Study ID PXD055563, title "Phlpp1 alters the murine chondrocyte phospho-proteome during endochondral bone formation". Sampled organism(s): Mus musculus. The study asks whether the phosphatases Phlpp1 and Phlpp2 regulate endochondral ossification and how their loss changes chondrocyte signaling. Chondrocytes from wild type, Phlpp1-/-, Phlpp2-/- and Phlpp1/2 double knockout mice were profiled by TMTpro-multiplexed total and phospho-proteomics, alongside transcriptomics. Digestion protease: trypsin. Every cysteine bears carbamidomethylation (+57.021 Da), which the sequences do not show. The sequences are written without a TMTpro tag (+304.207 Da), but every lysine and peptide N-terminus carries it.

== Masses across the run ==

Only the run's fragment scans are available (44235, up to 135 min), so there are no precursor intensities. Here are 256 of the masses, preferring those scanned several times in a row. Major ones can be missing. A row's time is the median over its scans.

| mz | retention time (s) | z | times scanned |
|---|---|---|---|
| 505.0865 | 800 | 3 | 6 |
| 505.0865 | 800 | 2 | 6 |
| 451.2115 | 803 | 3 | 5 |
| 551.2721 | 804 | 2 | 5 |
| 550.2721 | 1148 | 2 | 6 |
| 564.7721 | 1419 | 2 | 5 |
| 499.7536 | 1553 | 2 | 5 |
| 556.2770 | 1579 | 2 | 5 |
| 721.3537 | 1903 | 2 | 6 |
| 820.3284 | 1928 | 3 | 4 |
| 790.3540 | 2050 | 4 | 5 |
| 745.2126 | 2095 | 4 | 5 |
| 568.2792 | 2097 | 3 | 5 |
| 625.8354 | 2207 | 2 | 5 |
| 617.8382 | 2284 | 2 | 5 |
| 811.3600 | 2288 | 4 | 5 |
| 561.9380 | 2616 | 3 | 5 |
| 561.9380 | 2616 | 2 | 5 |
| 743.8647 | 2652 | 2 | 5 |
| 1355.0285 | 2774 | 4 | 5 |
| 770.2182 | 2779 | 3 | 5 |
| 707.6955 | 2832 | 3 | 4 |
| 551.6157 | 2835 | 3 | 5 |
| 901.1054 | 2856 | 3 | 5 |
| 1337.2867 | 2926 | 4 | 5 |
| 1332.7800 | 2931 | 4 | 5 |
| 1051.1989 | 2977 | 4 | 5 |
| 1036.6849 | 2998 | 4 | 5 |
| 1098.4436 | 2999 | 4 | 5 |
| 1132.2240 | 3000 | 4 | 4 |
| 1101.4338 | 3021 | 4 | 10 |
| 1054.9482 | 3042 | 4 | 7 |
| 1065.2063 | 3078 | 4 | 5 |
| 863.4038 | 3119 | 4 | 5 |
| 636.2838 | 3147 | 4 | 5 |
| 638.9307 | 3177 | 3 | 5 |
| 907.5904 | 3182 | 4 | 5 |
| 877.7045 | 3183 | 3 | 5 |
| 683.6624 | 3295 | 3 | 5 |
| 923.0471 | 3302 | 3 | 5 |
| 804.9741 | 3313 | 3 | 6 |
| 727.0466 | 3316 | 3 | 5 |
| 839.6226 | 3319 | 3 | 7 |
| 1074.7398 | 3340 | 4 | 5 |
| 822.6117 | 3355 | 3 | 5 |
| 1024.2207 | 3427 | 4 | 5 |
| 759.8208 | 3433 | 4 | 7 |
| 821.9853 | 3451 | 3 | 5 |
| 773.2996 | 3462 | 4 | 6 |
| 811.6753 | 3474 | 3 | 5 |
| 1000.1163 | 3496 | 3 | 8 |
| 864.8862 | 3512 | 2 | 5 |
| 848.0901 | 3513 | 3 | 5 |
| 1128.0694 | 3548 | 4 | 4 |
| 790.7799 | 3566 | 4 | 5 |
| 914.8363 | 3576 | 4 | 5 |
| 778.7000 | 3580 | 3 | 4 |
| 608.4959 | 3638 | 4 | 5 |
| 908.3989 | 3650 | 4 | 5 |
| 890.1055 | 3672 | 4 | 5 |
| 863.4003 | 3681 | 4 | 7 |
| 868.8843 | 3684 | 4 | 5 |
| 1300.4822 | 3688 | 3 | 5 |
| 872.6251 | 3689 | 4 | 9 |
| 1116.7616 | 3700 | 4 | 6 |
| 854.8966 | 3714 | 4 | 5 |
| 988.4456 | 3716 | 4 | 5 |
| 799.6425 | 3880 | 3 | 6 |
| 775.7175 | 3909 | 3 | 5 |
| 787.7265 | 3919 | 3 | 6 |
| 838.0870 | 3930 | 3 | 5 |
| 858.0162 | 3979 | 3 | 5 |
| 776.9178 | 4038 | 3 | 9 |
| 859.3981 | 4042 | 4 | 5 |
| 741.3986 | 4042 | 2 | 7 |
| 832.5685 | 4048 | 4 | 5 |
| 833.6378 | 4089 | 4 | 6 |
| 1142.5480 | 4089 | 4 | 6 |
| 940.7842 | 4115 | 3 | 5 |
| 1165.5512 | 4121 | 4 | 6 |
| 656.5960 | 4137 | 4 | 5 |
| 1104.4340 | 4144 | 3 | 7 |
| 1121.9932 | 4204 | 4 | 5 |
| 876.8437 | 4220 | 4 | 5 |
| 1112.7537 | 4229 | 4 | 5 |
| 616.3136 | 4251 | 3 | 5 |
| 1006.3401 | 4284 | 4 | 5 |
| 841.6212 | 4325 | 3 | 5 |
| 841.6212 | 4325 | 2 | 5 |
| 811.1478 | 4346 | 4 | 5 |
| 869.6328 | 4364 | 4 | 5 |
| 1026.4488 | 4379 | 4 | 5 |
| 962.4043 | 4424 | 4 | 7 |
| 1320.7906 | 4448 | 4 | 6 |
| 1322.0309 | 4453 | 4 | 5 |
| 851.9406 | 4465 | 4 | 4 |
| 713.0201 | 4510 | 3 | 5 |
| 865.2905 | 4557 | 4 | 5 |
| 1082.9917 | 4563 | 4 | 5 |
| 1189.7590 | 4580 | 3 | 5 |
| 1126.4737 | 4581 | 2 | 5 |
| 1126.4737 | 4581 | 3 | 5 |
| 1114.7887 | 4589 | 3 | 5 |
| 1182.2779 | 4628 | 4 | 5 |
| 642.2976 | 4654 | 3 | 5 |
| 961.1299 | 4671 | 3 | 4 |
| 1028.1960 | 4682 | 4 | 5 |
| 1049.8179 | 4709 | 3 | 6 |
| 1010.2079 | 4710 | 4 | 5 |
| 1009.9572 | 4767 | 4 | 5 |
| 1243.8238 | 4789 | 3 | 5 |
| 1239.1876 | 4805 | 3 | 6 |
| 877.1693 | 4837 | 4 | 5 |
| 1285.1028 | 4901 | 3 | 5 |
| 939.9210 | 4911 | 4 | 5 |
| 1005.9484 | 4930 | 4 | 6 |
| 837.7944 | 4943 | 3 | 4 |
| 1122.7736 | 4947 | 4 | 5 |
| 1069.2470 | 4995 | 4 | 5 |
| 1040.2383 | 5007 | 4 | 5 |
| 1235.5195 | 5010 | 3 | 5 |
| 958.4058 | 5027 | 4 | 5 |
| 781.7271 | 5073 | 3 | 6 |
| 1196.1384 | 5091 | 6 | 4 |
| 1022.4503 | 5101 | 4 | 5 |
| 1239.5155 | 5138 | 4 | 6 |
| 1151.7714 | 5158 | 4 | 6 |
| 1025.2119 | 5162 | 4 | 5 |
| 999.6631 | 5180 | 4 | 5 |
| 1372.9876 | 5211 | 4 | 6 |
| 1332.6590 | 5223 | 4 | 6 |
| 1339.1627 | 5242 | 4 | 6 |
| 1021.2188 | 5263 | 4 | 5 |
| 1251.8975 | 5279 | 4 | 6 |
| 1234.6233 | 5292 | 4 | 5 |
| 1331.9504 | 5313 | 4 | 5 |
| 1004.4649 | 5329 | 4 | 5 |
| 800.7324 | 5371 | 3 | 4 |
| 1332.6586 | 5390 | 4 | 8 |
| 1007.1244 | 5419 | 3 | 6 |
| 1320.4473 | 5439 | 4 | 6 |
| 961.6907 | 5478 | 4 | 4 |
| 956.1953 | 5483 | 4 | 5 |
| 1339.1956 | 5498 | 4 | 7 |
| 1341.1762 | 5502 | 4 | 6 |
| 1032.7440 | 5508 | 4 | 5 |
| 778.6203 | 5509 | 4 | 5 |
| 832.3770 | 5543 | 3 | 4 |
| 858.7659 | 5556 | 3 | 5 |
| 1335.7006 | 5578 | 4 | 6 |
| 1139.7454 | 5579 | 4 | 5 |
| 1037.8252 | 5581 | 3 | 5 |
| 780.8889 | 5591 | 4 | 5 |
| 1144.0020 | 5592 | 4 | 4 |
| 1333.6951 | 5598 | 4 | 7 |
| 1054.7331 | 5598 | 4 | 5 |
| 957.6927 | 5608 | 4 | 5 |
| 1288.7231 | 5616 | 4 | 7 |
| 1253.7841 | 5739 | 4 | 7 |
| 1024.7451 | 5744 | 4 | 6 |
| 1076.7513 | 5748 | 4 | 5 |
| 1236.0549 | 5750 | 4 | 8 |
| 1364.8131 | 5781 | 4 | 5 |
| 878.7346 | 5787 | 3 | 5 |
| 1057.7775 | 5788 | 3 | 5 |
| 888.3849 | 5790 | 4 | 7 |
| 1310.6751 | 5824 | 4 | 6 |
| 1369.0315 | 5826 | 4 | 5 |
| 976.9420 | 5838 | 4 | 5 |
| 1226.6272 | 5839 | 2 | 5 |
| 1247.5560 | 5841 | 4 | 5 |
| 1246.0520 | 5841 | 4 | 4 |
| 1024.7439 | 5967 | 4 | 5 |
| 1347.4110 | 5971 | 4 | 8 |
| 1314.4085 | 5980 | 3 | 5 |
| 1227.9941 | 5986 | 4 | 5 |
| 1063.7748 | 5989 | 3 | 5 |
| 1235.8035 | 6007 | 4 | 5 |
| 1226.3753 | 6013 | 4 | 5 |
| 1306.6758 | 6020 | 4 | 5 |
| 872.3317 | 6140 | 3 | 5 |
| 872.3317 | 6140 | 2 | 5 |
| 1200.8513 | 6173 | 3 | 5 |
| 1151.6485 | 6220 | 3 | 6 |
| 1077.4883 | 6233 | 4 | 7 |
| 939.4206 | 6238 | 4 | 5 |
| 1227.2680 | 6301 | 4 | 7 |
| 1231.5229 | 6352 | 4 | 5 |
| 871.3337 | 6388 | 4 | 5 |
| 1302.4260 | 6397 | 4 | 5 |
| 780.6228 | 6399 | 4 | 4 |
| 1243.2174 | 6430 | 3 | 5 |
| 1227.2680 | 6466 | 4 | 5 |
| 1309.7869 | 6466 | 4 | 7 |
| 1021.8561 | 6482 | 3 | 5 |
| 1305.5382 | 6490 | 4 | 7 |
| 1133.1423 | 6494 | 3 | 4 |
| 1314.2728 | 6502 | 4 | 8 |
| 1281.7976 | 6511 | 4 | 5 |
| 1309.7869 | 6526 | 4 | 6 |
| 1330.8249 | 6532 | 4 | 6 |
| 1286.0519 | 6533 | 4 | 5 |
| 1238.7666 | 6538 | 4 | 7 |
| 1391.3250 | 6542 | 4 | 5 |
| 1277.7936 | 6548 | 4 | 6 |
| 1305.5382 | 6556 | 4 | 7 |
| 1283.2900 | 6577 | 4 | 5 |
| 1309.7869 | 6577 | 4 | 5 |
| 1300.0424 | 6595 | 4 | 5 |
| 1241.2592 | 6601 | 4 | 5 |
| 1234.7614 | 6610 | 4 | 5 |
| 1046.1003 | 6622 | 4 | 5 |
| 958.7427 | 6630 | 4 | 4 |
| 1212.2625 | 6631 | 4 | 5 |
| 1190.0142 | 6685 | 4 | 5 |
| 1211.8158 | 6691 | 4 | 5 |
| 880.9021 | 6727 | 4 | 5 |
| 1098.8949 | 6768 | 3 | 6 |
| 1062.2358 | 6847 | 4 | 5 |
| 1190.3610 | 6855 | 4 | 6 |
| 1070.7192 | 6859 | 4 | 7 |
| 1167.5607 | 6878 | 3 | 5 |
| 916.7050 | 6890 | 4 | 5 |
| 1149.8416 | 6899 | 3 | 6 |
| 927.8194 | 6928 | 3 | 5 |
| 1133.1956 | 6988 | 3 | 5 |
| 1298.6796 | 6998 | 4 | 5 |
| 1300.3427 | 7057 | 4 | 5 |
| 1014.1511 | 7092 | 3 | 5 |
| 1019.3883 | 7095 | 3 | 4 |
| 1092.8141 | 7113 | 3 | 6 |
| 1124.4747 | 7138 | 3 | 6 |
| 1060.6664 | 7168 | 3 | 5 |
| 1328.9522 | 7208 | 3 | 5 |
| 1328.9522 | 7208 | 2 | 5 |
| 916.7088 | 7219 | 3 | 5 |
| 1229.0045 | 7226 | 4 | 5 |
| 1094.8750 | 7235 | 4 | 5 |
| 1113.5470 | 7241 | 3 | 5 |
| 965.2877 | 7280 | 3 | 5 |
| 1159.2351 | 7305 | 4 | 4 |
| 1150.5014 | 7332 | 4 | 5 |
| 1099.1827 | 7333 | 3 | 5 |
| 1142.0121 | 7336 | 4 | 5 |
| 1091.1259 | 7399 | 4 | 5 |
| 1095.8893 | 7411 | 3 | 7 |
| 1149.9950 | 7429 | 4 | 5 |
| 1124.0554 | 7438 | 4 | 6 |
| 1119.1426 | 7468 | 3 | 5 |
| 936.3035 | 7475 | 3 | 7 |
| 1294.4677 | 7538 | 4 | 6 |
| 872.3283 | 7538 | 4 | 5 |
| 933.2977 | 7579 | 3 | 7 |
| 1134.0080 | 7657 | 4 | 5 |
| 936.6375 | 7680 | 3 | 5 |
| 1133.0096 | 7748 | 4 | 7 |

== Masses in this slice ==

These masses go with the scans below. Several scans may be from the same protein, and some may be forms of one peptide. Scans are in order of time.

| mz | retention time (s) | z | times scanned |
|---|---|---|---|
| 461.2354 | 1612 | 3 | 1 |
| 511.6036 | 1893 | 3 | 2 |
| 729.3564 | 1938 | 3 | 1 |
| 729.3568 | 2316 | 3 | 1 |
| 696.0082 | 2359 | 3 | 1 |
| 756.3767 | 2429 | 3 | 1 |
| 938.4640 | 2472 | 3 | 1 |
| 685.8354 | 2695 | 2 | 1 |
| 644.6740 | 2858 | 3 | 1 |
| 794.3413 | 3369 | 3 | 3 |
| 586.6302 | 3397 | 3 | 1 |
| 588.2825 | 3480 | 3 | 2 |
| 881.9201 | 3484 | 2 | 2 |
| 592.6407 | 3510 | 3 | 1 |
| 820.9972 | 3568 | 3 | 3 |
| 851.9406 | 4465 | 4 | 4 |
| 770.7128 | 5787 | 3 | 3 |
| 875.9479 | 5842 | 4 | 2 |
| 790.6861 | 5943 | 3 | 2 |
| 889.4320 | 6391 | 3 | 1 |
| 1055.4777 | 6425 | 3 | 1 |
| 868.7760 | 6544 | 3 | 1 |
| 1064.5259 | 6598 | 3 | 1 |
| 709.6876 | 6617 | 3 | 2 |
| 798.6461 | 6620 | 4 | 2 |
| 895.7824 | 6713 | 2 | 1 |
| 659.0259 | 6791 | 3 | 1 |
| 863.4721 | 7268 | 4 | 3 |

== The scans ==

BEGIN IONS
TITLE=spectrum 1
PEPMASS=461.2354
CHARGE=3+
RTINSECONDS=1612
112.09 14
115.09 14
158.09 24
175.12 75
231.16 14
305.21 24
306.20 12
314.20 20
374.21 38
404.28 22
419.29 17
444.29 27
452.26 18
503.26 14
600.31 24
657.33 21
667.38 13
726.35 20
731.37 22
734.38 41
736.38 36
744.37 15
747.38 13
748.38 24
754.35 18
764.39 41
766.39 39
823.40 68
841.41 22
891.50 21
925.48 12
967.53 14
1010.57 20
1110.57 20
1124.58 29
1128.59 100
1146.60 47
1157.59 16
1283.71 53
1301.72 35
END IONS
Match: RPS(+79.97)GPEGAAR, probability 0.99
Protein: Polyhomeotic-like protein 3 (Phc3, Q8CHP6)
Fragment ions: y1 175.12, y9-H3PO4 823.40, y4 374.21, intact tag 305.21, y6 600.31, y1-NH3 158.09, y7 657.33, b3-H3PO4++ 314.20, y8-H3PO4 726.35, b1++ 231.16, y5 503.26, R-NH3 immonium 112.09, b7-H3PO4 967.53

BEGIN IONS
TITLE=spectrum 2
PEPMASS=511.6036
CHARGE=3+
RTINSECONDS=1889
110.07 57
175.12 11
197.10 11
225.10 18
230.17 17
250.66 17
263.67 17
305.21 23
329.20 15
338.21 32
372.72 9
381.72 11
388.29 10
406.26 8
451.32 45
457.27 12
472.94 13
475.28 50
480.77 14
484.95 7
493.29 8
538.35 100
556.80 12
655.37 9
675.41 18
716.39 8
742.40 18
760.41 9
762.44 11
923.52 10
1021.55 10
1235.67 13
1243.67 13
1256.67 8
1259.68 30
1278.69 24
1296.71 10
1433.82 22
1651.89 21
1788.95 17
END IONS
Match: TS(+79.97)PTSHSK, probability 0.95
Protein: Telomere-associated protein RIF1 (Rif1, Q6PR54)
Fragment ions: y2 538.35, H immonium 110.07, b2-H3PO4 475.28, y1 451.32, y3++ 338.21, intact tag 305.21, y3 675.41, internal SH 225.10, y3-H2O++ 329.20, y6++ 480.77, internal SH-CO 197.10, y4++ 381.72, y4 762.44, b5-H3PO4 760.41, y4-H2O++ 372.72, b1 406.26

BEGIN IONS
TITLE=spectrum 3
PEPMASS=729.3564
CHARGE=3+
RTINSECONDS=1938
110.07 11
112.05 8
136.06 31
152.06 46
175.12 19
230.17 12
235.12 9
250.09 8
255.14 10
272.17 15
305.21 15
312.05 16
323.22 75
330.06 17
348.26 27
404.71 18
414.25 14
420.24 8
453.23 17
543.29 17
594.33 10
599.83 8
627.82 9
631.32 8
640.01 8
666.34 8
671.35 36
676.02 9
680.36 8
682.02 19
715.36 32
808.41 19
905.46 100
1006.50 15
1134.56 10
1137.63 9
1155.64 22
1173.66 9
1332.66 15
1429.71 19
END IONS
Match: TS(+79.97)PSPPTQTPHQEAAPR, probability 0.50 / TSPS(+79.97)PPTQTPHQEAAPR, probability 0.35 / T(+79.97)SPSPPTQTPHQEAAPR, probability 0.15
Localization is not certain.
Protein: Anion exchange protein 2 (Slc4a2, P13808)
Fragment ions (top candidate): y8 905.46, y6 671.35, y13++ 715.36, y13 1429.71, y7 808.41, y1 175.12, y7++ 404.71, y5 543.29, y8++ 453.23, y2 272.17, intact tag 305.21, y9 1006.50, y12 1332.66, y4 414.25, H immonium 110.07, y2-NH3 255.14, y10 1134.56, internal PH 235.12

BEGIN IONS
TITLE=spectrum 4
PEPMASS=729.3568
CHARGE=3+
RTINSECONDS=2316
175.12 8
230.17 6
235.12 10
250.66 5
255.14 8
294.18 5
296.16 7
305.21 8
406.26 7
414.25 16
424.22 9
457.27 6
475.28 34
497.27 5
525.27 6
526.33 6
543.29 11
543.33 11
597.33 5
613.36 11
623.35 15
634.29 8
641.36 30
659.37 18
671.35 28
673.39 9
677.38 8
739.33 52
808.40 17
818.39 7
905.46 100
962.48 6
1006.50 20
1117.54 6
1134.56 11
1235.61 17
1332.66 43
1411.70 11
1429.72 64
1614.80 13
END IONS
Match: TS(+79.97)PSPPTQTPHQEAAPR, probability 0.95
Protein: Anion exchange protein 2 (Slc4a2, P13808)
Fragment ions: y8 905.46, y13 1429.72, b4-H2O 739.33, y12 1332.66, b2-H3PO4 475.28, y6 671.35, y9 1006.50, b4-H3PO4 659.37, y7 808.40, y11 1235.61, y4 414.25, y13-H2O 1411.70, y10 1134.56, y5 543.29, internal PH 235.12, internal PPTQ 424.22, y1 175.12, y2-NH3 255.14, intact tag 305.21, internal PHQEAA 634.29, b1 406.26, internal PPT 296.16, internal PPTQT 525.27, y10-NH3 1117.54

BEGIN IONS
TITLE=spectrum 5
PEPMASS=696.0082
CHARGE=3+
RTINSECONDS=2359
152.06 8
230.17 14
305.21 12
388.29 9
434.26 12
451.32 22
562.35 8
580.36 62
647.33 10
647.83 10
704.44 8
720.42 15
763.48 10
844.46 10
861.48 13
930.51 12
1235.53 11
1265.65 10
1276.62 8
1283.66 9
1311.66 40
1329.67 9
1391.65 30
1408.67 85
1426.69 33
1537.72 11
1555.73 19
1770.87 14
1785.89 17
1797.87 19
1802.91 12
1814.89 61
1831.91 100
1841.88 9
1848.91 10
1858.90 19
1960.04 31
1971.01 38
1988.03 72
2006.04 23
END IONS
Match: no confident match

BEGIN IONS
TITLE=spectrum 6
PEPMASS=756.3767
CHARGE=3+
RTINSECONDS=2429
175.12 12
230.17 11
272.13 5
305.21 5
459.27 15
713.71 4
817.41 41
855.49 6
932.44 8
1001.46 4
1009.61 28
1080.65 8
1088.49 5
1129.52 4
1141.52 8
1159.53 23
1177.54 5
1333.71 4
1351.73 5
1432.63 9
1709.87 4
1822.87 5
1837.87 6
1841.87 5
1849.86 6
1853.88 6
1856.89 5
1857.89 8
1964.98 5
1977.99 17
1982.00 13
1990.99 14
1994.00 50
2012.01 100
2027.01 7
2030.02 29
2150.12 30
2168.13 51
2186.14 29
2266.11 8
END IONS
Match: KGTDASS(+79.97)DTQEAVNR, probability 0.80 / KGTDAS(+79.97)SDTQEAVNR, probability 0.15
Localization is not certain.
Protein: DNA-directed RNA polymerase I subunit RPA34 (Polr1g, Q76KJ5)
Fragment ions (top candidate): y7 817.41, y11-H3PO4 1159.53, y4 459.27, y1 175.12, y14-H3PO4 1432.63, y8 932.44, y10-H3PO4 1088.49, intact tag 305.21, y2-NH3 272.13, y9-H3PO4 1001.46

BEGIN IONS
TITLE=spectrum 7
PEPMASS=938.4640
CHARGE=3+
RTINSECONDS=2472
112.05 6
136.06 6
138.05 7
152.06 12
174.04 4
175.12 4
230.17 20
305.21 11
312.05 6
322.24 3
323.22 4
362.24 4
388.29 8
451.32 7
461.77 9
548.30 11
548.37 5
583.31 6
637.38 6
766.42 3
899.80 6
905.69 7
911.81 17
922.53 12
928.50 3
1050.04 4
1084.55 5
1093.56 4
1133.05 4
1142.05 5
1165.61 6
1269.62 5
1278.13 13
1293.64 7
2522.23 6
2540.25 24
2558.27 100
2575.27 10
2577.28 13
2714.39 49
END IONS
Match: GADS(+79.97)GGEKEEGAN(+0.98)REGEK, probability 0.65 / another sequence or form, probability 0.35
Protein: Protein PBDC1 (Pbdc1, Q9D0B6), if the peptide is right
Fragment ions: y5 922.53, b3 548.30, intact tag 305.21, y5++ 461.77, y1 451.32, y8++ 583.31, y3 637.38, y8 1165.61, y15-H3PO4++ 1084.55, b17-H3PO4++ 1133.05, y14++ 1050.04, b1 362.24, y4 766.42, y11++ 928.50

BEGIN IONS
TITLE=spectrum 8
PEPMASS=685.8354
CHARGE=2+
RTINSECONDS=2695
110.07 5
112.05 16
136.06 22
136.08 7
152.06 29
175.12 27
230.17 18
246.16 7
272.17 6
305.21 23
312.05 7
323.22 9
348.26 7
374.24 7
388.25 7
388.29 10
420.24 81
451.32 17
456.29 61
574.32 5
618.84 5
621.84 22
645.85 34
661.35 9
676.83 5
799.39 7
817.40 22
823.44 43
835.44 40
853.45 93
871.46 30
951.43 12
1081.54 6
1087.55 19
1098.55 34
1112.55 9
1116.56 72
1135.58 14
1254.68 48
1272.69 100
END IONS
Match: DPGSSS(+79.97)PLAR, probability 0.85 / DPGSS(+79.97)SPLAR, probability 0.10
Localization is not certain.
Protein: Proline and serine rich 3 (Proser3, A0A1L1SQ61)
Fragment ions (top candidate): y9-H3PO4 853.45, b1 420.24, y4 456.29, y1 175.12, intact tag 305.21, b6-H3PO4 817.40, y9 951.43, b4 661.35, y2 246.16, precursor-H2O++ 676.83, b3 574.32

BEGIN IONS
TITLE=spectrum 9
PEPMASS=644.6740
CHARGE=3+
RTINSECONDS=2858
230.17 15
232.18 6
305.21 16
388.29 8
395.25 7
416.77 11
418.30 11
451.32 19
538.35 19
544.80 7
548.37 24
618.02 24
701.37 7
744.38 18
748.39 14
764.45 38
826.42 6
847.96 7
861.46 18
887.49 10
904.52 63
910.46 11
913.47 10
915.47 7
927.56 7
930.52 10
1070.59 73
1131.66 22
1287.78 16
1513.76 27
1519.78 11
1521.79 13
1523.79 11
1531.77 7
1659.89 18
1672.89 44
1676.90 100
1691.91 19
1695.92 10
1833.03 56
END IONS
Match: ISQRDPS(+79.97)PESK, probability 0.99
Protein: Polyhomeotic-like protein 3 (Phc3, Q8CHP6)
Fragment ions: b7-H3PO4 1070.59, b5 904.52, y4 764.45, y1 451.32, y2 538.35, intact tag 305.21, b1 418.30, b5-NH3 887.49, y6-H3PO4 930.52, b4++ 395.25

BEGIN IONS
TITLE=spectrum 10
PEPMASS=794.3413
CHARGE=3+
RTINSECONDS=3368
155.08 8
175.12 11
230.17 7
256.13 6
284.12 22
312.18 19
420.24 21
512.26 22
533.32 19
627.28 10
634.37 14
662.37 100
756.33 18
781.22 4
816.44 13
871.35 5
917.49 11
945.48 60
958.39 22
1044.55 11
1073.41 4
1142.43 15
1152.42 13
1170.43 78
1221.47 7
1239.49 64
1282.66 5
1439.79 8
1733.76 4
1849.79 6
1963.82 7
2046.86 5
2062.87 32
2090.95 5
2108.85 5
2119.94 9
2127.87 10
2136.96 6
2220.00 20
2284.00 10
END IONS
Match: DLEPGEVPS(+79.97)DSDEDAEHR, probability 0.99
Protein: Msx2-interacting protein (Spen, Q62504)
Fragment ions: b3 662.37, y11-H3PO4 1239.49, b6 945.48, y8 958.39, y4 512.26, internal EPG 284.12, b1 420.24, b2 533.32, y2 312.18, y6 756.33, y10-H3PO4 1142.43, a3 634.37, b5 816.44, a6 917.49, y1 175.12, b7 1044.55, y5 627.28, internal PG 155.08, y7 871.35, y9 1073.41

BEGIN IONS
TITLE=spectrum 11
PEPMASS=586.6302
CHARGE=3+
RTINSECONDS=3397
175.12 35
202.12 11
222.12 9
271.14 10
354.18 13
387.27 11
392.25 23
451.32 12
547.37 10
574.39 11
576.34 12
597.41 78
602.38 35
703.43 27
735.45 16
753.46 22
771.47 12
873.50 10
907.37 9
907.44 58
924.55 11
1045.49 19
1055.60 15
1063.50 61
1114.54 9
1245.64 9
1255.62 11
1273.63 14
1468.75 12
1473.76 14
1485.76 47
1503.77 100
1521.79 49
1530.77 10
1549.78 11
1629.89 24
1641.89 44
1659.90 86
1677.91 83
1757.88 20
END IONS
Match: RDSEDSS(+79.97)PLLVR, probability 0.75 / RDSEDS(+79.97)SPLLVR, probability 0.10
Localization is not certain.
Protein: Ski-like protein (Skil, Q60665)
Fragment ions (top candidate): y5 597.41, b7-H3PO4 1063.50, b5 907.44, y1 175.12, y7-H3PO4 753.46, precursor 1757.88, b9-H3PO4 1273.63, b2 576.34, y3 387.27

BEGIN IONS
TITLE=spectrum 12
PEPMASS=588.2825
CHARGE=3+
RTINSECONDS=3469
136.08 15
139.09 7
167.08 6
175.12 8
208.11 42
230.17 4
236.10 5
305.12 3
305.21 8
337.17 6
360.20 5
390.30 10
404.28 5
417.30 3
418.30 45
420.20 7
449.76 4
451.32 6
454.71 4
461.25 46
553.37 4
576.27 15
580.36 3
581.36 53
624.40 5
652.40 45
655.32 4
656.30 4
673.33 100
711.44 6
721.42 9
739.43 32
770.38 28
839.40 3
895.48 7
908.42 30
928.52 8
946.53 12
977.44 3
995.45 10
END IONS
Match: IYASSS(+79.97)PPDTGQR, probability 0.98
Protein: 5'-AMP-activated protein kinase subunit gamma-2 (Prkag2, Q91WG5)
Fragment ions: y6 673.33, b2 581.36, y4 461.25, b3 652.40, b1 418.30, b4 739.43, y7 770.38, y5 576.27, Y immonium 136.08, a1 390.30, b4-H2O 721.42, y1 175.12, intact tag 305.21, y8-H3PO4++ 420.20, b6-H3PO4 895.48, y6++ 337.17, a4 711.44, a3 624.40, y3 360.20, y6-NH3 656.30, a2 553.37, y6-H2O 655.32, y8-H3PO4 839.40

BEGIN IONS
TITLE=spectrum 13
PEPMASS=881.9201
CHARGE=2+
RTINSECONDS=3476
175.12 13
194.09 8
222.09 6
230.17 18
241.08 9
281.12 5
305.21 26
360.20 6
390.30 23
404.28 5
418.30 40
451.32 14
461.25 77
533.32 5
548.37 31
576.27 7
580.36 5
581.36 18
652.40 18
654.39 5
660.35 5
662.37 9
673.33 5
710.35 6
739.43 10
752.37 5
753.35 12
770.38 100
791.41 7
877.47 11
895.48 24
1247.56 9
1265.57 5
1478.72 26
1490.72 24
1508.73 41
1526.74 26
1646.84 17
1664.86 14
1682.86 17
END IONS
The same neutral mass as scan 12, at another charge and at about the same time. The peaks in common include that scan's b3, b4, y1, y3, y4, y5, y6 and y7.
Match: IYASSS(+79.97)PPDTGQR, probability 0.85 / IYASS(+79.97)SPPDTGQR, probability 0.10
Localization is not certain.
Protein: 5'-AMP-activated protein kinase subunit gamma-2 (Prkag2, Q91WG5)
Fragment ions (top candidate): y7 770.38, y4 461.25, b1 418.30, intact tag 305.21, b6-H3PO4 895.48, a1 390.30, b2 581.36, b3 652.40, y1 175.12, y7-NH3 753.35, b4 739.43, y12-H3PO4 1247.56, y5 576.27, y3 360.20, y6 673.33, y7-H2O 752.37

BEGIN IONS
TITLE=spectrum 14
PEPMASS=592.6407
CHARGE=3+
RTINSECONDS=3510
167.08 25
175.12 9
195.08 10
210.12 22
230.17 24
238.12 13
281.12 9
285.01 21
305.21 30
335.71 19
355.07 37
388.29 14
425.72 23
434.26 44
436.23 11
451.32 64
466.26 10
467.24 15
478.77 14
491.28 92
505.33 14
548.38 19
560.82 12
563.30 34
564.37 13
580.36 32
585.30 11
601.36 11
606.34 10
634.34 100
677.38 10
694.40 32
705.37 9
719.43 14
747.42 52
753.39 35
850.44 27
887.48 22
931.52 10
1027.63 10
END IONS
Match: EEAIAS(+79.97)PNEK, probability 0.99
Protein: Rho GTPase-activating protein 31 (Arhgap31, A6X8Z5)
Fragment ions: b3 634.34, y1 451.32, b4 747.42, b1 434.26, b2 563.30, y3 694.40, y2 580.36, intact tag 305.21, b6-H3PO4 887.48, a4 719.43, y3-NH3 677.38, a3 606.34, y6-H3PO4 931.52, y6-H3PO4++ 466.26

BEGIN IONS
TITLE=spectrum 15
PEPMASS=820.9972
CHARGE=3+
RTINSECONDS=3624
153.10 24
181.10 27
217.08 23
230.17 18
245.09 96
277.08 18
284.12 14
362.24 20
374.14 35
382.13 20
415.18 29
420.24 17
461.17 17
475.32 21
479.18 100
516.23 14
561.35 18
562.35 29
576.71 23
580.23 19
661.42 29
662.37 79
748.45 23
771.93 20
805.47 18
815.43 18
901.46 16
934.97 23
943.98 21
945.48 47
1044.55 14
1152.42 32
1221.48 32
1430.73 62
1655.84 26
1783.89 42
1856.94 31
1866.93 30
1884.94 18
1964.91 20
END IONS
Against scan 10, this peptide measures about 79.97 Da heavier. Recurring here: scan 10's b1, b3, b6 and b7.
Match: DLEPGEVPS(+79.97)DS(+79.97)DEDAEHR, probability 0.60 / another sequence or form, probability 0.40
Protein: Msx2-interacting protein (Spen, Q62504), if the peptide is right
Fragment ions: b3 662.37, b6 945.48, b1 420.24, b7 1044.55

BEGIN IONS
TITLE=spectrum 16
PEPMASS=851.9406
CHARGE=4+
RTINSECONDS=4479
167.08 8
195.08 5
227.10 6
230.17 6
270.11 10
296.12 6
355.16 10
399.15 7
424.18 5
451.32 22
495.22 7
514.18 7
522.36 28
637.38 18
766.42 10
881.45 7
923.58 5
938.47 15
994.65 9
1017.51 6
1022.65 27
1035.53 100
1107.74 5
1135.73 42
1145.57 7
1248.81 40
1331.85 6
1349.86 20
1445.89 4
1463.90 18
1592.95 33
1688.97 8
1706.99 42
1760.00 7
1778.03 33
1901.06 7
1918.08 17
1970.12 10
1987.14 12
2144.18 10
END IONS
Match: KEGVILTNENAAS(+79.97)PEQPGDEDAK, probability 0.99
Protein: RNA cytosine C(5)-methyltransferase NSUN2 (Nsun2, Q1HFZ0)
Fragment ions: y7 1035.53, b5 1135.73, b10 1706.99, b6 1248.81, b9 1592.95, b11 1778.03, y2 522.36, b4 1022.65, y1 451.32, b7 1349.86, y3 637.38, b8 1463.90, b13-H3PO4 1918.08, y6 938.47, y4 766.42, b15-H3PO4 2144.18, internal PGD 270.11, internal PEQ 355.16, a4 994.65, b10-H2O 1688.97, internal PGDED 514.18, y8-H2O 1145.57, b11-H2O 1760.00, y5 881.45, internal PGDE 399.15, internal PE 227.10, b7-H2O 1331.85, y7-H2O 1017.51, b3 923.58, a5 1107.74, b8-H2O 1445.89

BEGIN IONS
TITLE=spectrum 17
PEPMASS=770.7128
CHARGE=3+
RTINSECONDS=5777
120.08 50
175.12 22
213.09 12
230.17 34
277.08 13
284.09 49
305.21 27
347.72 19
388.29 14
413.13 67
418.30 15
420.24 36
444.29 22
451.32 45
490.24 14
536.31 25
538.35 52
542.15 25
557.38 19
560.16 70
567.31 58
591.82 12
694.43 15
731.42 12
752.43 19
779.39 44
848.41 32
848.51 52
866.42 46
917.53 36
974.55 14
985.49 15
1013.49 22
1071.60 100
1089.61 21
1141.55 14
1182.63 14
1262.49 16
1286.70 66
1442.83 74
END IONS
Match: DFPDSFQPGS(+79.97)PGHLGVIR, probability 0.99
Protein: Zinc finger and BTB domain-containing protein 7C (Zbtb7c, Q8VCZ7)
Fragment ions: y11-H3PO4 1071.60, b2 567.31, y8 848.51, F immonium 120.08, b5 866.42, b4 779.39, b1 420.24, y9-H3PO4 917.53, b5-H2O 848.41, intact tag 305.21, y11-H3PO4++ 536.31, y1 175.12, b6 1013.49, y4 444.29, y5 557.38, y6++ 347.72, y6 694.43, a6 985.49, y10-H3PO4 974.55, b7 1141.55, internal PD 213.09

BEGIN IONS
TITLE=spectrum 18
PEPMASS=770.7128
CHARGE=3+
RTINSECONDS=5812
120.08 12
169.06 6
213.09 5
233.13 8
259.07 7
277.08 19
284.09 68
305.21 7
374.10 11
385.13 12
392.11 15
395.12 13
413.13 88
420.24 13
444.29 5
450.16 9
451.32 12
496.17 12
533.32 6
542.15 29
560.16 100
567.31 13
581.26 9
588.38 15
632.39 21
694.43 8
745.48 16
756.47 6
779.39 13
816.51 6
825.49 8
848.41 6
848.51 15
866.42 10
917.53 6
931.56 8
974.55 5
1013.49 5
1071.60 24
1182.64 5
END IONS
Same precursor as scan 17. Shared peaks include that scan's b1, b2, b4, b5, b6, y4, y6 and y8.
Match: DFPDSFQPGS(+79.97)PGHLGVIR, probability 0.99
Protein: Zinc finger and BTB domain-containing protein 7C (Zbtb7c, Q8VCZ7)
Fragment ions: y11-H3PO4 1071.60, y8 848.51, b2 567.31, b1 420.24, b4 779.39, F immonium 120.08, b5 866.42, y6 694.43, intact tag 305.21, b5-H2O 848.41, y9-H3PO4 917.53, b6 1013.49, y10-H3PO4 974.55, y4 444.29

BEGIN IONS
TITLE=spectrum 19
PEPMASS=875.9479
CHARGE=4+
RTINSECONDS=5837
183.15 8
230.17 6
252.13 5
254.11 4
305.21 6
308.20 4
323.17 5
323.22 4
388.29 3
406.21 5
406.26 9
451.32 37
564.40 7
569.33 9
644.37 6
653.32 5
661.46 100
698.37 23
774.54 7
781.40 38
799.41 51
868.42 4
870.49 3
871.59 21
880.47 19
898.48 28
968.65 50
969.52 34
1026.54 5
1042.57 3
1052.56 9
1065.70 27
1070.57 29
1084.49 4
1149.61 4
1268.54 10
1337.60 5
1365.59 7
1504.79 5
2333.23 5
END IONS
Match: TYETVATPGPATTQSQSEDS(+79.97)PPPLPIK, probability 0.55 / TYETVATPGPATTQSQS(+79.97)EDSPPPLPIK, probability 0.15 / TYETVATPGPATTQS(+79.97)QSEDSPPPLPIK, probability 0.15 / TYETVATPGPAT(+79.97)TQSQSEDSPPPLPIK, probability 0.05
Localization is not certain.
Protein: Arf-GAP with SH3 domain, ANK repeat and PH domain-containing protein 3 (Asap3, Q5U464)
Fragment ions (top candidate): y3 661.46, b4 799.41, y6 968.65, b4-H2O 781.40, y1 451.32, b6 969.52, b7 1070.57, b5 898.48, y7 1065.70, b3 698.37, y5 871.59, b5-H2O 880.47, b1 406.26, b2 569.33, b7-H2O 1052.56, y2 564.40, y4 774.54, intact tag 305.21, internal PGP 252.13, internal PGPA 323.17, y20-H3PO4 2333.23, b8-H2O 1149.61, internal PPL 308.20, a5 870.49, a7 1042.57

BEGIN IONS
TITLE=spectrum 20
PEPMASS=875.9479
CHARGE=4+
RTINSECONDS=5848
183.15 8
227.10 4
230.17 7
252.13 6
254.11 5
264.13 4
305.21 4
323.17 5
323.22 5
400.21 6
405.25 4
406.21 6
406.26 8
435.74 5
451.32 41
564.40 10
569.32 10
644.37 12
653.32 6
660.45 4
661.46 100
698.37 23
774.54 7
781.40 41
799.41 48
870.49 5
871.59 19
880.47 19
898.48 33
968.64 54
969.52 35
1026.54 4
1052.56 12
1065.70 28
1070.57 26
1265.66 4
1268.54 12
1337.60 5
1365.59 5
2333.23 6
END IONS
Match: TYETVATPGPATTQSQSEDS(+79.97)PPPLPIK, probability 0.55 / TYETVATPGPATTQS(+79.97)QSEDSPPPLPIK, probability 0.15 / TYETVATPGPATTQSQS(+79.97)EDSPPPLPIK, probability 0.15 / TYETVATPGPAT(+79.97)TQSQSEDSPPPLPIK, probability 0.10
Localization is not certain.
Protein: Arf-GAP with SH3 domain, ANK repeat and PH domain-containing protein 3 (Asap3, Q5U464)
Fragment ions (top candidate): y3 661.46, y6 968.64, b4 799.41, y1 451.32, b4-H2O 781.40, b6 969.52, b5 898.48, y7 1065.70, b7 1070.57, b3 698.37, b5-H2O 880.47, y5 871.59, b7-H2O 1052.56, b2 569.32, y2 564.40, b1 406.26, y4 774.54, internal PGP 252.13, y20-H3PO4 2333.23, a5 870.49, internal PGPA 323.17, intact tag 305.21, internal PPPL 405.25

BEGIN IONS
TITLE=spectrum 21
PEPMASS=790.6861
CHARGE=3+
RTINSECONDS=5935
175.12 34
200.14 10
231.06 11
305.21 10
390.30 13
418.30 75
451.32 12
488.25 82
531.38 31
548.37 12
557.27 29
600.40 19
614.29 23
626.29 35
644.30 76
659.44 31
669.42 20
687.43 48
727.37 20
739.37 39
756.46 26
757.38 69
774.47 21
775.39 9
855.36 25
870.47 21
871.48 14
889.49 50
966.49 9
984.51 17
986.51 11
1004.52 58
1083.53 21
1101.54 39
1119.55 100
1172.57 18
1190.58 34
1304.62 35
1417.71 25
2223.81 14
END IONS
Match: LLS(+79.97)SSDDDANILSS(+79.97)PTDR, probability 0.60 / LLSS(+79.97)SDDDANILSS(+79.97)PTDR, probability 0.20 / LLSSS(+79.97)DDDANILSS(+79.97)PTDR, probability 0.15
Localization is not certain.
Protein: Mediator of RNA polymerase II transcription subunit 24 (Med24, Q99K74)
Fragment ions (top candidate): b8-H3PO4 1119.55, y4 488.25, y6-H3PO4 644.30, b1 418.30, y7-H3PO4 757.38, b7-H3PO4 1004.52, b6-H3PO4 889.49, b4-H3PO4 687.43, b10-H3PO4 1304.62, y1 175.12, b9-H3PO4 1190.58, b2 531.38, y5-H3PO4 557.27, y7 855.36, b11-H3PO4 1417.71, b5-H3PO4 774.47, y8-H3PO4 870.47, b3-H3PO4 600.40, y9-H3PO4 984.51, a1 390.30, internal DD 231.06, intact tag 305.21

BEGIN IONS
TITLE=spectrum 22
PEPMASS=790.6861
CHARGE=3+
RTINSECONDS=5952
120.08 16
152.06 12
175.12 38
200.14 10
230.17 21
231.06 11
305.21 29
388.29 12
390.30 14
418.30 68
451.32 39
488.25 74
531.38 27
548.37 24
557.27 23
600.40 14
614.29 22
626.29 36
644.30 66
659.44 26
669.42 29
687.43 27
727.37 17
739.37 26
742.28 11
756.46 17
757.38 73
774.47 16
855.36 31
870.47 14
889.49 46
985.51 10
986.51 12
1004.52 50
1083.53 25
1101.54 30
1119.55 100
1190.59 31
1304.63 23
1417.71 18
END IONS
Match: LLS(+79.97)SSDDDANILSS(+79.97)PTDR, probability 0.60 / LLSSS(+79.97)DDDANILSS(+79.97)PTDR, probability 0.20 / LLSS(+79.97)SDDDANILSS(+79.97)PTDR, probability 0.20
Localization is not certain.
Protein: Mediator of RNA polymerase II transcription subunit 24 (Med24, Q99K74)
Fragment ions (top candidate): b8-H3PO4 1119.55, y4 488.25, y7-H3PO4 757.38, b1 418.30, y6-H3PO4 644.30, b7-H3PO4 1004.52, b6-H3PO4 889.49, y1 175.12, y7 855.36, b9-H3PO4 1190.59, intact tag 305.21, b2 531.38, b4-H3PO4 687.43, b10-H3PO4 1304.63, y5-H3PO4 557.27, b11-H3PO4 1417.71, b5-H3PO4 774.47, b3-H3PO4 600.40, y8-H3PO4 870.47, a1 390.30, y6 742.28, internal DD 231.06

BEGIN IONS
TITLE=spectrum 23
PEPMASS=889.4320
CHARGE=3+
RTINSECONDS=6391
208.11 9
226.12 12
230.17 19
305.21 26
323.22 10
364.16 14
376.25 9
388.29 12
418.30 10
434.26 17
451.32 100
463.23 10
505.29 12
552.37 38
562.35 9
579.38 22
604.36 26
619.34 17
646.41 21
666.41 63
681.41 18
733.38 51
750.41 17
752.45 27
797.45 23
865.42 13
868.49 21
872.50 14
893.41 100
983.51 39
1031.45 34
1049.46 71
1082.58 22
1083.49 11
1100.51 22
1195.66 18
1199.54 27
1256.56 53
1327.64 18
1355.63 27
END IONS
Match: EANNCSS(+79.97)PAGVLVDAMSQK, probability 0.85 / EANNCS(+79.97)SPAGVLVDAMSQK, probability 0.15
Localization is not certain.
Protein: Signal transducer and activator of transcription 5A (Stat5a, P42230)
Fragment ions (top candidate): b5 893.41, y1 451.32, b7-H3PO4 1049.46, y3 666.41, b4 733.38, y6 983.51, intact tag 305.21, y4 797.45, y7 1082.58, y2 579.38, y5 868.49, y8 1195.66, b1 434.26, b3 619.34, a5 865.42, internal PAG 226.12, b2 505.29, y2-NH3 562.35

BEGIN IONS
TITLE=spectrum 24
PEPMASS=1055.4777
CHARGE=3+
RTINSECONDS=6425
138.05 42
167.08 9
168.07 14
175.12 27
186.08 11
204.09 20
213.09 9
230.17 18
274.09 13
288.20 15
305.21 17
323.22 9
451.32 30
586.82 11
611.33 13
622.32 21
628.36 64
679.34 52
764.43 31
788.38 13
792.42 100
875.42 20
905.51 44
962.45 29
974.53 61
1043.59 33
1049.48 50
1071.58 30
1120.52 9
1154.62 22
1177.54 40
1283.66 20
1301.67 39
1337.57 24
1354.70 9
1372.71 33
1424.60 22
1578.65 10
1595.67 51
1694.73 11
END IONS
Match: GMEGLIS(+79.97)PTEAVGNSCGASSSCPGWLR, probability 0.98
Protein: Serine/threonine-protein kinase Nek9 (Nek9, Q8K1R7)
Fragment ions: b5 792.42, y5 628.36, b7-H3PO4 974.53, b4 679.34, y15 1595.67, y9 1049.48, b6 905.51, y11 1177.54, b10-H3PO4 1301.67, b11-H3PO4 1372.71, a5 764.43, b8-H3PO4 1071.58, y8 962.45, y1 175.12, y12 1337.57, y13 1424.60, b3 622.32, y7 875.42, intact tag 305.21, y2 288.20, y6 788.38, y5-NH3 611.33, y16 1694.73, y15-NH3 1578.65, y10 1120.52

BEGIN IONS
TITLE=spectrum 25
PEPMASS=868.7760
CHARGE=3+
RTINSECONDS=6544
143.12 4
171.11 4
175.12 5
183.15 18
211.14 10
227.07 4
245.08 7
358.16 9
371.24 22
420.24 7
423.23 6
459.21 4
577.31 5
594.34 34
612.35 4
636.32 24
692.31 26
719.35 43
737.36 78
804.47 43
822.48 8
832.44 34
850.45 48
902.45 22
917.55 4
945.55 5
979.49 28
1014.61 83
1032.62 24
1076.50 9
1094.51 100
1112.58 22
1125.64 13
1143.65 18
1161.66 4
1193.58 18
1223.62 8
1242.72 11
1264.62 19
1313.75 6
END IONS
Match: DSETIEDVAVEPLPLPGS(+79.97)PVR, probability 0.99
Protein: 40S small subunit processome assembly factor 1 (Fsaf1, Q8CIL4)
Fragment ions: b7 1094.51, y10-H3PO4 1014.61, b4 737.36, b5 850.45, b4-H2O 719.35, y8-H3PO4 804.47, b5-H2O 832.44, y6-H3PO4 594.34, b6 979.49, y6 692.31, b3 636.32, y8 902.45, y10 1112.58, y3 371.24, b9 1264.62, b8 1193.58, internal PL-CO 183.15, y11-H3PO4 1143.65, y12-H3PO4 1242.72, internal PL 211.14, b7-H2O 1076.50, internal IED 358.16, y11-H2O 1223.62, b1 420.24, internal ED 245.08, y13-H3PO4 1313.75, y1 175.12, y9-H3PO4 917.55, internal VA-CO 143.12, internal ED-H2O 227.07, internal VA 171.11, internal TIED 459.21

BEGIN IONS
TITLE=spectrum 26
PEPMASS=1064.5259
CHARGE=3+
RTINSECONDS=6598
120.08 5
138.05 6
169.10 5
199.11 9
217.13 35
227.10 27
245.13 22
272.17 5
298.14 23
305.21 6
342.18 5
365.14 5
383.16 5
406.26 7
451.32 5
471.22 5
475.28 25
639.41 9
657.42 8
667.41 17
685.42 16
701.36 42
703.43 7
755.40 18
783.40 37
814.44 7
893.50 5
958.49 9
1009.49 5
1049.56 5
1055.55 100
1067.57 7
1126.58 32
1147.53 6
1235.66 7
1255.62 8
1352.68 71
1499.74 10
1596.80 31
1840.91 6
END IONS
Match: TS(+79.97)PIPESSPAPFPFPEAPGSLPSSSAPR, probability 0.99
Protein: Rho GTPase-activating protein 31 (Arhgap31, A6X8Z5)
Fragment ions: y11 1055.55, y14 1352.68, y7 701.36, b4 783.40, internal PF-CO 217.13, y12 1126.58, y16 1596.80, internal PE 227.10, b2-H3PO4 475.28, internal PEA 298.14, internal PF 245.13, a4 755.40, b4-H3PO4 685.42, y15 1499.74, internal PE-CO 199.11, y10 958.49, y13 1255.62, y8 814.44, b1 406.26, y18 1840.91, intact tag 305.21, y2 272.17, b6 1009.49, internal PA 169.10, internal PFP 342.18, internal PFPE 471.22, F immonium 120.08

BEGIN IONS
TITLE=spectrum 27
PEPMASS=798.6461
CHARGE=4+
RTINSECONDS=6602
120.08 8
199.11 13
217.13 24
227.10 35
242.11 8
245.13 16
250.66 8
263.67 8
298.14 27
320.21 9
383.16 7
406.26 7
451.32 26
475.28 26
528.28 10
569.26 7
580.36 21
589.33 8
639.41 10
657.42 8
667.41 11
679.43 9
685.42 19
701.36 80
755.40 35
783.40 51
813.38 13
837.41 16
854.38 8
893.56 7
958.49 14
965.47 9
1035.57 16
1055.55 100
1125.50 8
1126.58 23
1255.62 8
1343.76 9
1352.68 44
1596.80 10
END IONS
The same neutral mass as scan 26, in a different charge state and at about the same time. Recurring here: that scan's b4, y7, y10, y11, y12, y13, y14 and y16.
Match: TS(+79.97)PIPESSPAPFPFPEAPGSLPSSSAPR, probability 0.90
Protein: Rho GTPase-activating protein 31 (Arhgap31, A6X8Z5)
Fragment ions: y11 1055.55, y7 701.36, b4 783.40, y14 1352.68, internal PE 227.10, a4 755.40, internal PEA 298.14, b2-H3PO4 475.28, internal PF-CO 217.13, y12 1126.58, b4-H3PO4 685.42, internal PF 245.13, y10 958.49, internal PE-CO 199.11, y16 1596.80, y11++ 528.28, internal PGS 242.11, F immonium 120.08, y13 1255.62, b1 406.26, internal PESSPA 569.26

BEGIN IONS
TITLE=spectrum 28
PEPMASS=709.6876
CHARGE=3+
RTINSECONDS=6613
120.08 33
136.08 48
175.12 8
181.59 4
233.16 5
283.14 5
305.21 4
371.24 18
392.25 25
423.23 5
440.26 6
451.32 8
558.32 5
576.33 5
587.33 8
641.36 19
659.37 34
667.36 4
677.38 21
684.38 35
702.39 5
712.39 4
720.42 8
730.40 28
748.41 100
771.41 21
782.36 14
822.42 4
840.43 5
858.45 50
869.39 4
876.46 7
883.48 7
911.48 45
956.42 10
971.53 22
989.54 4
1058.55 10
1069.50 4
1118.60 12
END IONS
Match: SPSTAYFLSSPFS(+79.97)PVR, probability 0.99
Protein: Wee1-like protein kinase (Wee1, P47810)
Fragment ions: b5 748.41, y8-H3PO4 858.45, Y immonium 136.08, b6 911.48, y6-H3PO4 684.38, b4-H2O 659.37, F immonium 120.08, b5-H2O 730.40, b1 392.25, y9-H3PO4 971.53, b4 677.38, y7-H3PO4 771.41, y3 371.24, y6 782.36, y10-H3PO4 1118.60, y8 956.42, b7 1058.55, a5 720.42, y1 175.12, y5-H3PO4 587.33, a6 883.48, y4-H3PO4 440.26, b3-H2O 558.32, b3 576.33, y9 1069.50, intact tag 305.21, y7 869.39

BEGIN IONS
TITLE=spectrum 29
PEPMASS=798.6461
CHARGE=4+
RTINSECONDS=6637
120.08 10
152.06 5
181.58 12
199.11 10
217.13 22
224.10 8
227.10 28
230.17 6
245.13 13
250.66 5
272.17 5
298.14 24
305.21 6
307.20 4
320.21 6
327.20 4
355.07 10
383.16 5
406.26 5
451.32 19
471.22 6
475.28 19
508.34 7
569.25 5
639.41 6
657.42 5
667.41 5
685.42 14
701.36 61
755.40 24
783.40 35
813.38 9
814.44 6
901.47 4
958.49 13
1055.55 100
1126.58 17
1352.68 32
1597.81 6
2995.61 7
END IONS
Same precursor as scan 27. The peaks in common include that scan's b1, b4, y7, y10, y11, y12 and y14.
Match: TS(+79.97)PIPESSPAPFPFPEAPGSLPSSSAPR, probability 0.90
Protein: Rho GTPase-activating protein 31 (Arhgap31, A6X8Z5)
Fragment ions: y11 1055.55, y7 701.36, b4 783.40, y14 1352.68, internal PE 227.10, a4 755.40, internal PEA 298.14, internal PF-CO 217.13, b2-H3PO4 475.28, y12 1126.58, b4-H3PO4 685.42, y10 958.49, internal PF 245.13, F immonium 120.08, internal PE-CO 199.11, y8 814.44, intact tag 305.21, internal PFPE 471.22, y2 272.17, internal PESSPA 569.25, b1 406.26, y9 901.47

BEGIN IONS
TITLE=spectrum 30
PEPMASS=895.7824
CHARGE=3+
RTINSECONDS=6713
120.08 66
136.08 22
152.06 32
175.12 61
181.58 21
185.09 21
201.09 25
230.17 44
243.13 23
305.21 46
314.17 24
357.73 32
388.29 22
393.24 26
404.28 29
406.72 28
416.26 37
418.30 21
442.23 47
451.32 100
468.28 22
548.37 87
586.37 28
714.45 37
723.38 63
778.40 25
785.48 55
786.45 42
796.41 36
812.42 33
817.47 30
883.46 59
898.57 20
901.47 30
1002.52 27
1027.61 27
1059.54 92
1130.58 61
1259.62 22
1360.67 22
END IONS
Match: VS(+79.97)LQALEAETEAGTDAEAVIQR, probability 0.99
Protein: NHS-like protein 3 (Nhsl3, A2A7S8)
Fragment ions: y10 1059.54, y11 1130.58, y1 175.12, b5 883.46, b5-H3PO4 785.48, y8-H2O++ 442.23, intact tag 305.21, y7 786.45, y3 416.26, b4-H3PO4 714.45, b4 812.42, y8 901.47, b1 404.28, y5 586.37, y9 1002.52, b7-H3PO4 1027.61, internal EA 201.09, internal ALE 314.17, internal LE 243.13, y13 1360.67, y12 1259.62, b6-H3PO4 898.57

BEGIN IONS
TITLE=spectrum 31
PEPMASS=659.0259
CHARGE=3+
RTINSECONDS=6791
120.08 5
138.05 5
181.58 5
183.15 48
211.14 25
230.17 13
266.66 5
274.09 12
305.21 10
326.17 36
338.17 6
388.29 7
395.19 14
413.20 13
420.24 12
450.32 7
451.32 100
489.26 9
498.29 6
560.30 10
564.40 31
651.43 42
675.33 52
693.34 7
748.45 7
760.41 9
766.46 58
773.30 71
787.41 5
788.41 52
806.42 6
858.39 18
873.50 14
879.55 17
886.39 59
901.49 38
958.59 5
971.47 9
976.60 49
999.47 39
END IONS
Match: DS(+79.97)ADLLPLDSLK, probability 0.99
Protein: Nuclear receptor-interacting protein 2 (Nrip2, Q9JHR9)
Fragment ions: y1 451.32, b4 773.30, b5 886.39, y4 766.46, b5-H3PO4 788.41, b4-H3PO4 675.33, y6 976.60, internal LP-CO 183.15, y3 651.43, b6 999.47, b6-H3PO4 901.49, internal PLD 326.17, y2 564.40, internal LP 211.14, a5 858.39, y5 879.55, internal PLDS 413.20, b1 420.24, intact tag 305.21, b3-H3PO4 560.30, b2-H3PO4 489.26, a6 971.47, y4-H2O 748.45, y6-H2O 958.59

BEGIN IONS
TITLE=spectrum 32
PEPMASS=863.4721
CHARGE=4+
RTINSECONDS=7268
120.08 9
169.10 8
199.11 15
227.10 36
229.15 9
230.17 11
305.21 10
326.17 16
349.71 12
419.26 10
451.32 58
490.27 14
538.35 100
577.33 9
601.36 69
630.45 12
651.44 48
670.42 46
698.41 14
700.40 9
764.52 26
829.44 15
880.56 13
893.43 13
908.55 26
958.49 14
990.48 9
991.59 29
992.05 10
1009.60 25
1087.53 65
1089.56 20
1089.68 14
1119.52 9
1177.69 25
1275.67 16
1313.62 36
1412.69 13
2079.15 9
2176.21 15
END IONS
Match: NLS(+79.97)PPLTPAPPPPTPLEEEPEVLLSK, probability 0.90
Protein: Rho GTPase-activating protein 31 (Arhgap31, A6X8Z5)
Fragment ions: y2 538.35, b3-H3PO4 601.36, y1 451.32, y3 651.44, internal EP 227.10, y4 764.52, b6-H3PO4 908.55, b7-H3PO4 1009.60, b9-H3PO4 1177.69, b7-H2O 1089.56, internal PEV 326.17, b9 1275.67, internal TP 199.11, y17 2176.21, internal PPPPT 490.27, b4-H3PO4 698.41, y7 1089.68, intact tag 305.21, b1 419.26, y16 2079.15, internal PPLTPA 577.33, internal PA 169.10

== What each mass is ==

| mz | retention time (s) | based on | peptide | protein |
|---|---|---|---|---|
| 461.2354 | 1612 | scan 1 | RPS(+79.97)GPEGAAR | Phc3 |
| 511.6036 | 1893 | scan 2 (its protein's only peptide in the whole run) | TS(+79.97)PTSHSK | Rif1 (rests on one peptide) |
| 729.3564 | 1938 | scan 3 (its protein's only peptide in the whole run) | TS(+79.97)PSPPTQTPHQEAAPR (site uncertain) | Slc4a2 (rests on one peptide) |
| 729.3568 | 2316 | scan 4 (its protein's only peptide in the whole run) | TS(+79.97)PSPPTQTPHQEAAPR | Slc4a2 (rests on one peptide) |
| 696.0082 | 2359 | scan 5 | unknown | - |
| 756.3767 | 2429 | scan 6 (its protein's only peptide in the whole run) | KGTDASS(+79.97)DTQEAVNR (site uncertain) | Polr1g (rests on one peptide) |
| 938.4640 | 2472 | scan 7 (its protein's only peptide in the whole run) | GADS(+79.97)GGEKEEGAN(+0.98)REGEK (uncertain) | Pbdc1, if the peptide is right (rests on one peptide) |
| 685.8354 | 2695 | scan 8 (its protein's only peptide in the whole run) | DPGSSS(+79.97)PLAR (site uncertain) | Proser3 (rests on one peptide) |
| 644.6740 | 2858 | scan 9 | ISQRDPS(+79.97)PESK | Phc3 |
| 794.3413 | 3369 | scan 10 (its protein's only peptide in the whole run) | DLEPGEVPS(+79.97)DSDEDAEHR | Spen (rests on one peptide) |
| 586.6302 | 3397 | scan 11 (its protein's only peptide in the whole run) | RDSEDSS(+79.97)PLLVR (site uncertain) | Skil (rests on one peptide) |
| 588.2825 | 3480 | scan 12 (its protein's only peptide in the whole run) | IYASSS(+79.97)PPDTGQR | Prkag2 (rests on one peptide) |
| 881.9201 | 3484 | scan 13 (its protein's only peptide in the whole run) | IYASSS(+79.97)PPDTGQR (site uncertain) | Prkag2 (rests on one peptide) |
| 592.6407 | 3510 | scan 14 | EEAIAS(+79.97)PNEK | Arhgap31 |
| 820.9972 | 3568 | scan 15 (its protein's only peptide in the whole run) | DLEPGEVPS(+79.97)DS(+79.97)DEDAEHR (uncertain) | Spen, if the peptide is right (rests on one peptide) |
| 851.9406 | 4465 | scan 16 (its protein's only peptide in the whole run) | KEGVILTNENAAS(+79.97)PEQPGDEDAK | Nsun2 (rests on one peptide) |
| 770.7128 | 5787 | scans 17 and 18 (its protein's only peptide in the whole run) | DFPDSFQPGS(+79.97)PGHLGVIR | Zbtb7c (rests on one peptide) |
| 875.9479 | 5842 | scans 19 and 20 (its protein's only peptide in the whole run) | TYETVATPGPATTQSQSEDS(+79.97)PPPLPIK (site uncertain) | Asap3 (rests on one peptide) |
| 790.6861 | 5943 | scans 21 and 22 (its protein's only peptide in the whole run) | LLS(+79.97)SSDDDANILSS(+79.97)PTDR (site uncertain) | Med24 (rests on one peptide) |
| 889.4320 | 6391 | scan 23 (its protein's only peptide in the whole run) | EANNCSS(+79.97)PAGVLVDAMSQK (site uncertain) | Stat5a (rests on one peptide) |
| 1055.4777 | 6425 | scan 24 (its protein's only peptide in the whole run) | GMEGLIS(+79.97)PTEAVGNSCGASSSCPGWLR | Nek9 (rests on one peptide) |
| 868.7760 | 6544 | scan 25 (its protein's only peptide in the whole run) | DSETIEDVAVEPLPLPGS(+79.97)PVR | Fsaf1 (rests on one peptide) |
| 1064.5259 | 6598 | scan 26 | TS(+79.97)PIPESSPAPFPFPEAPGSLPSSSAPR | Arhgap31 |
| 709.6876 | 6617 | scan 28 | SPSTAYFLSSPFS(+79.97)PVR | Wee1 |
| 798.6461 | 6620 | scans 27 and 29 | TS(+79.97)PIPESSPAPFPFPEAPGSLPSSSAPR | Arhgap31 |
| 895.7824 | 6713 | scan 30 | VS(+79.97)LQALEAETEAGTDAEAVIQR | Nhsl3 |
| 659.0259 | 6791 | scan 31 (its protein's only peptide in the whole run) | DS(+79.97)ADLLPLDSLK | Nrip2 (rests on one peptide) |
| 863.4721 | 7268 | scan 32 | NLS(+79.97)PPLTPAPPPPTPLEEEPEVLLSK | Arhgap31 |

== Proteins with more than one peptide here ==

- Scans 1 and 9: 2 peptides of Polyhomeotic-like protein 3 (Phc3, Q8CHP6). These scans cover residues 255-265 and 838-847 of its 981 residues.
- Scans 14, 26, 27, 29 and 32: 3 peptides of Rho GTPase-activating protein 31 (Arhgap31, A6X8Z5). These scans cover residues 666-693, 763-788 and 824-833 of its 1425 residues.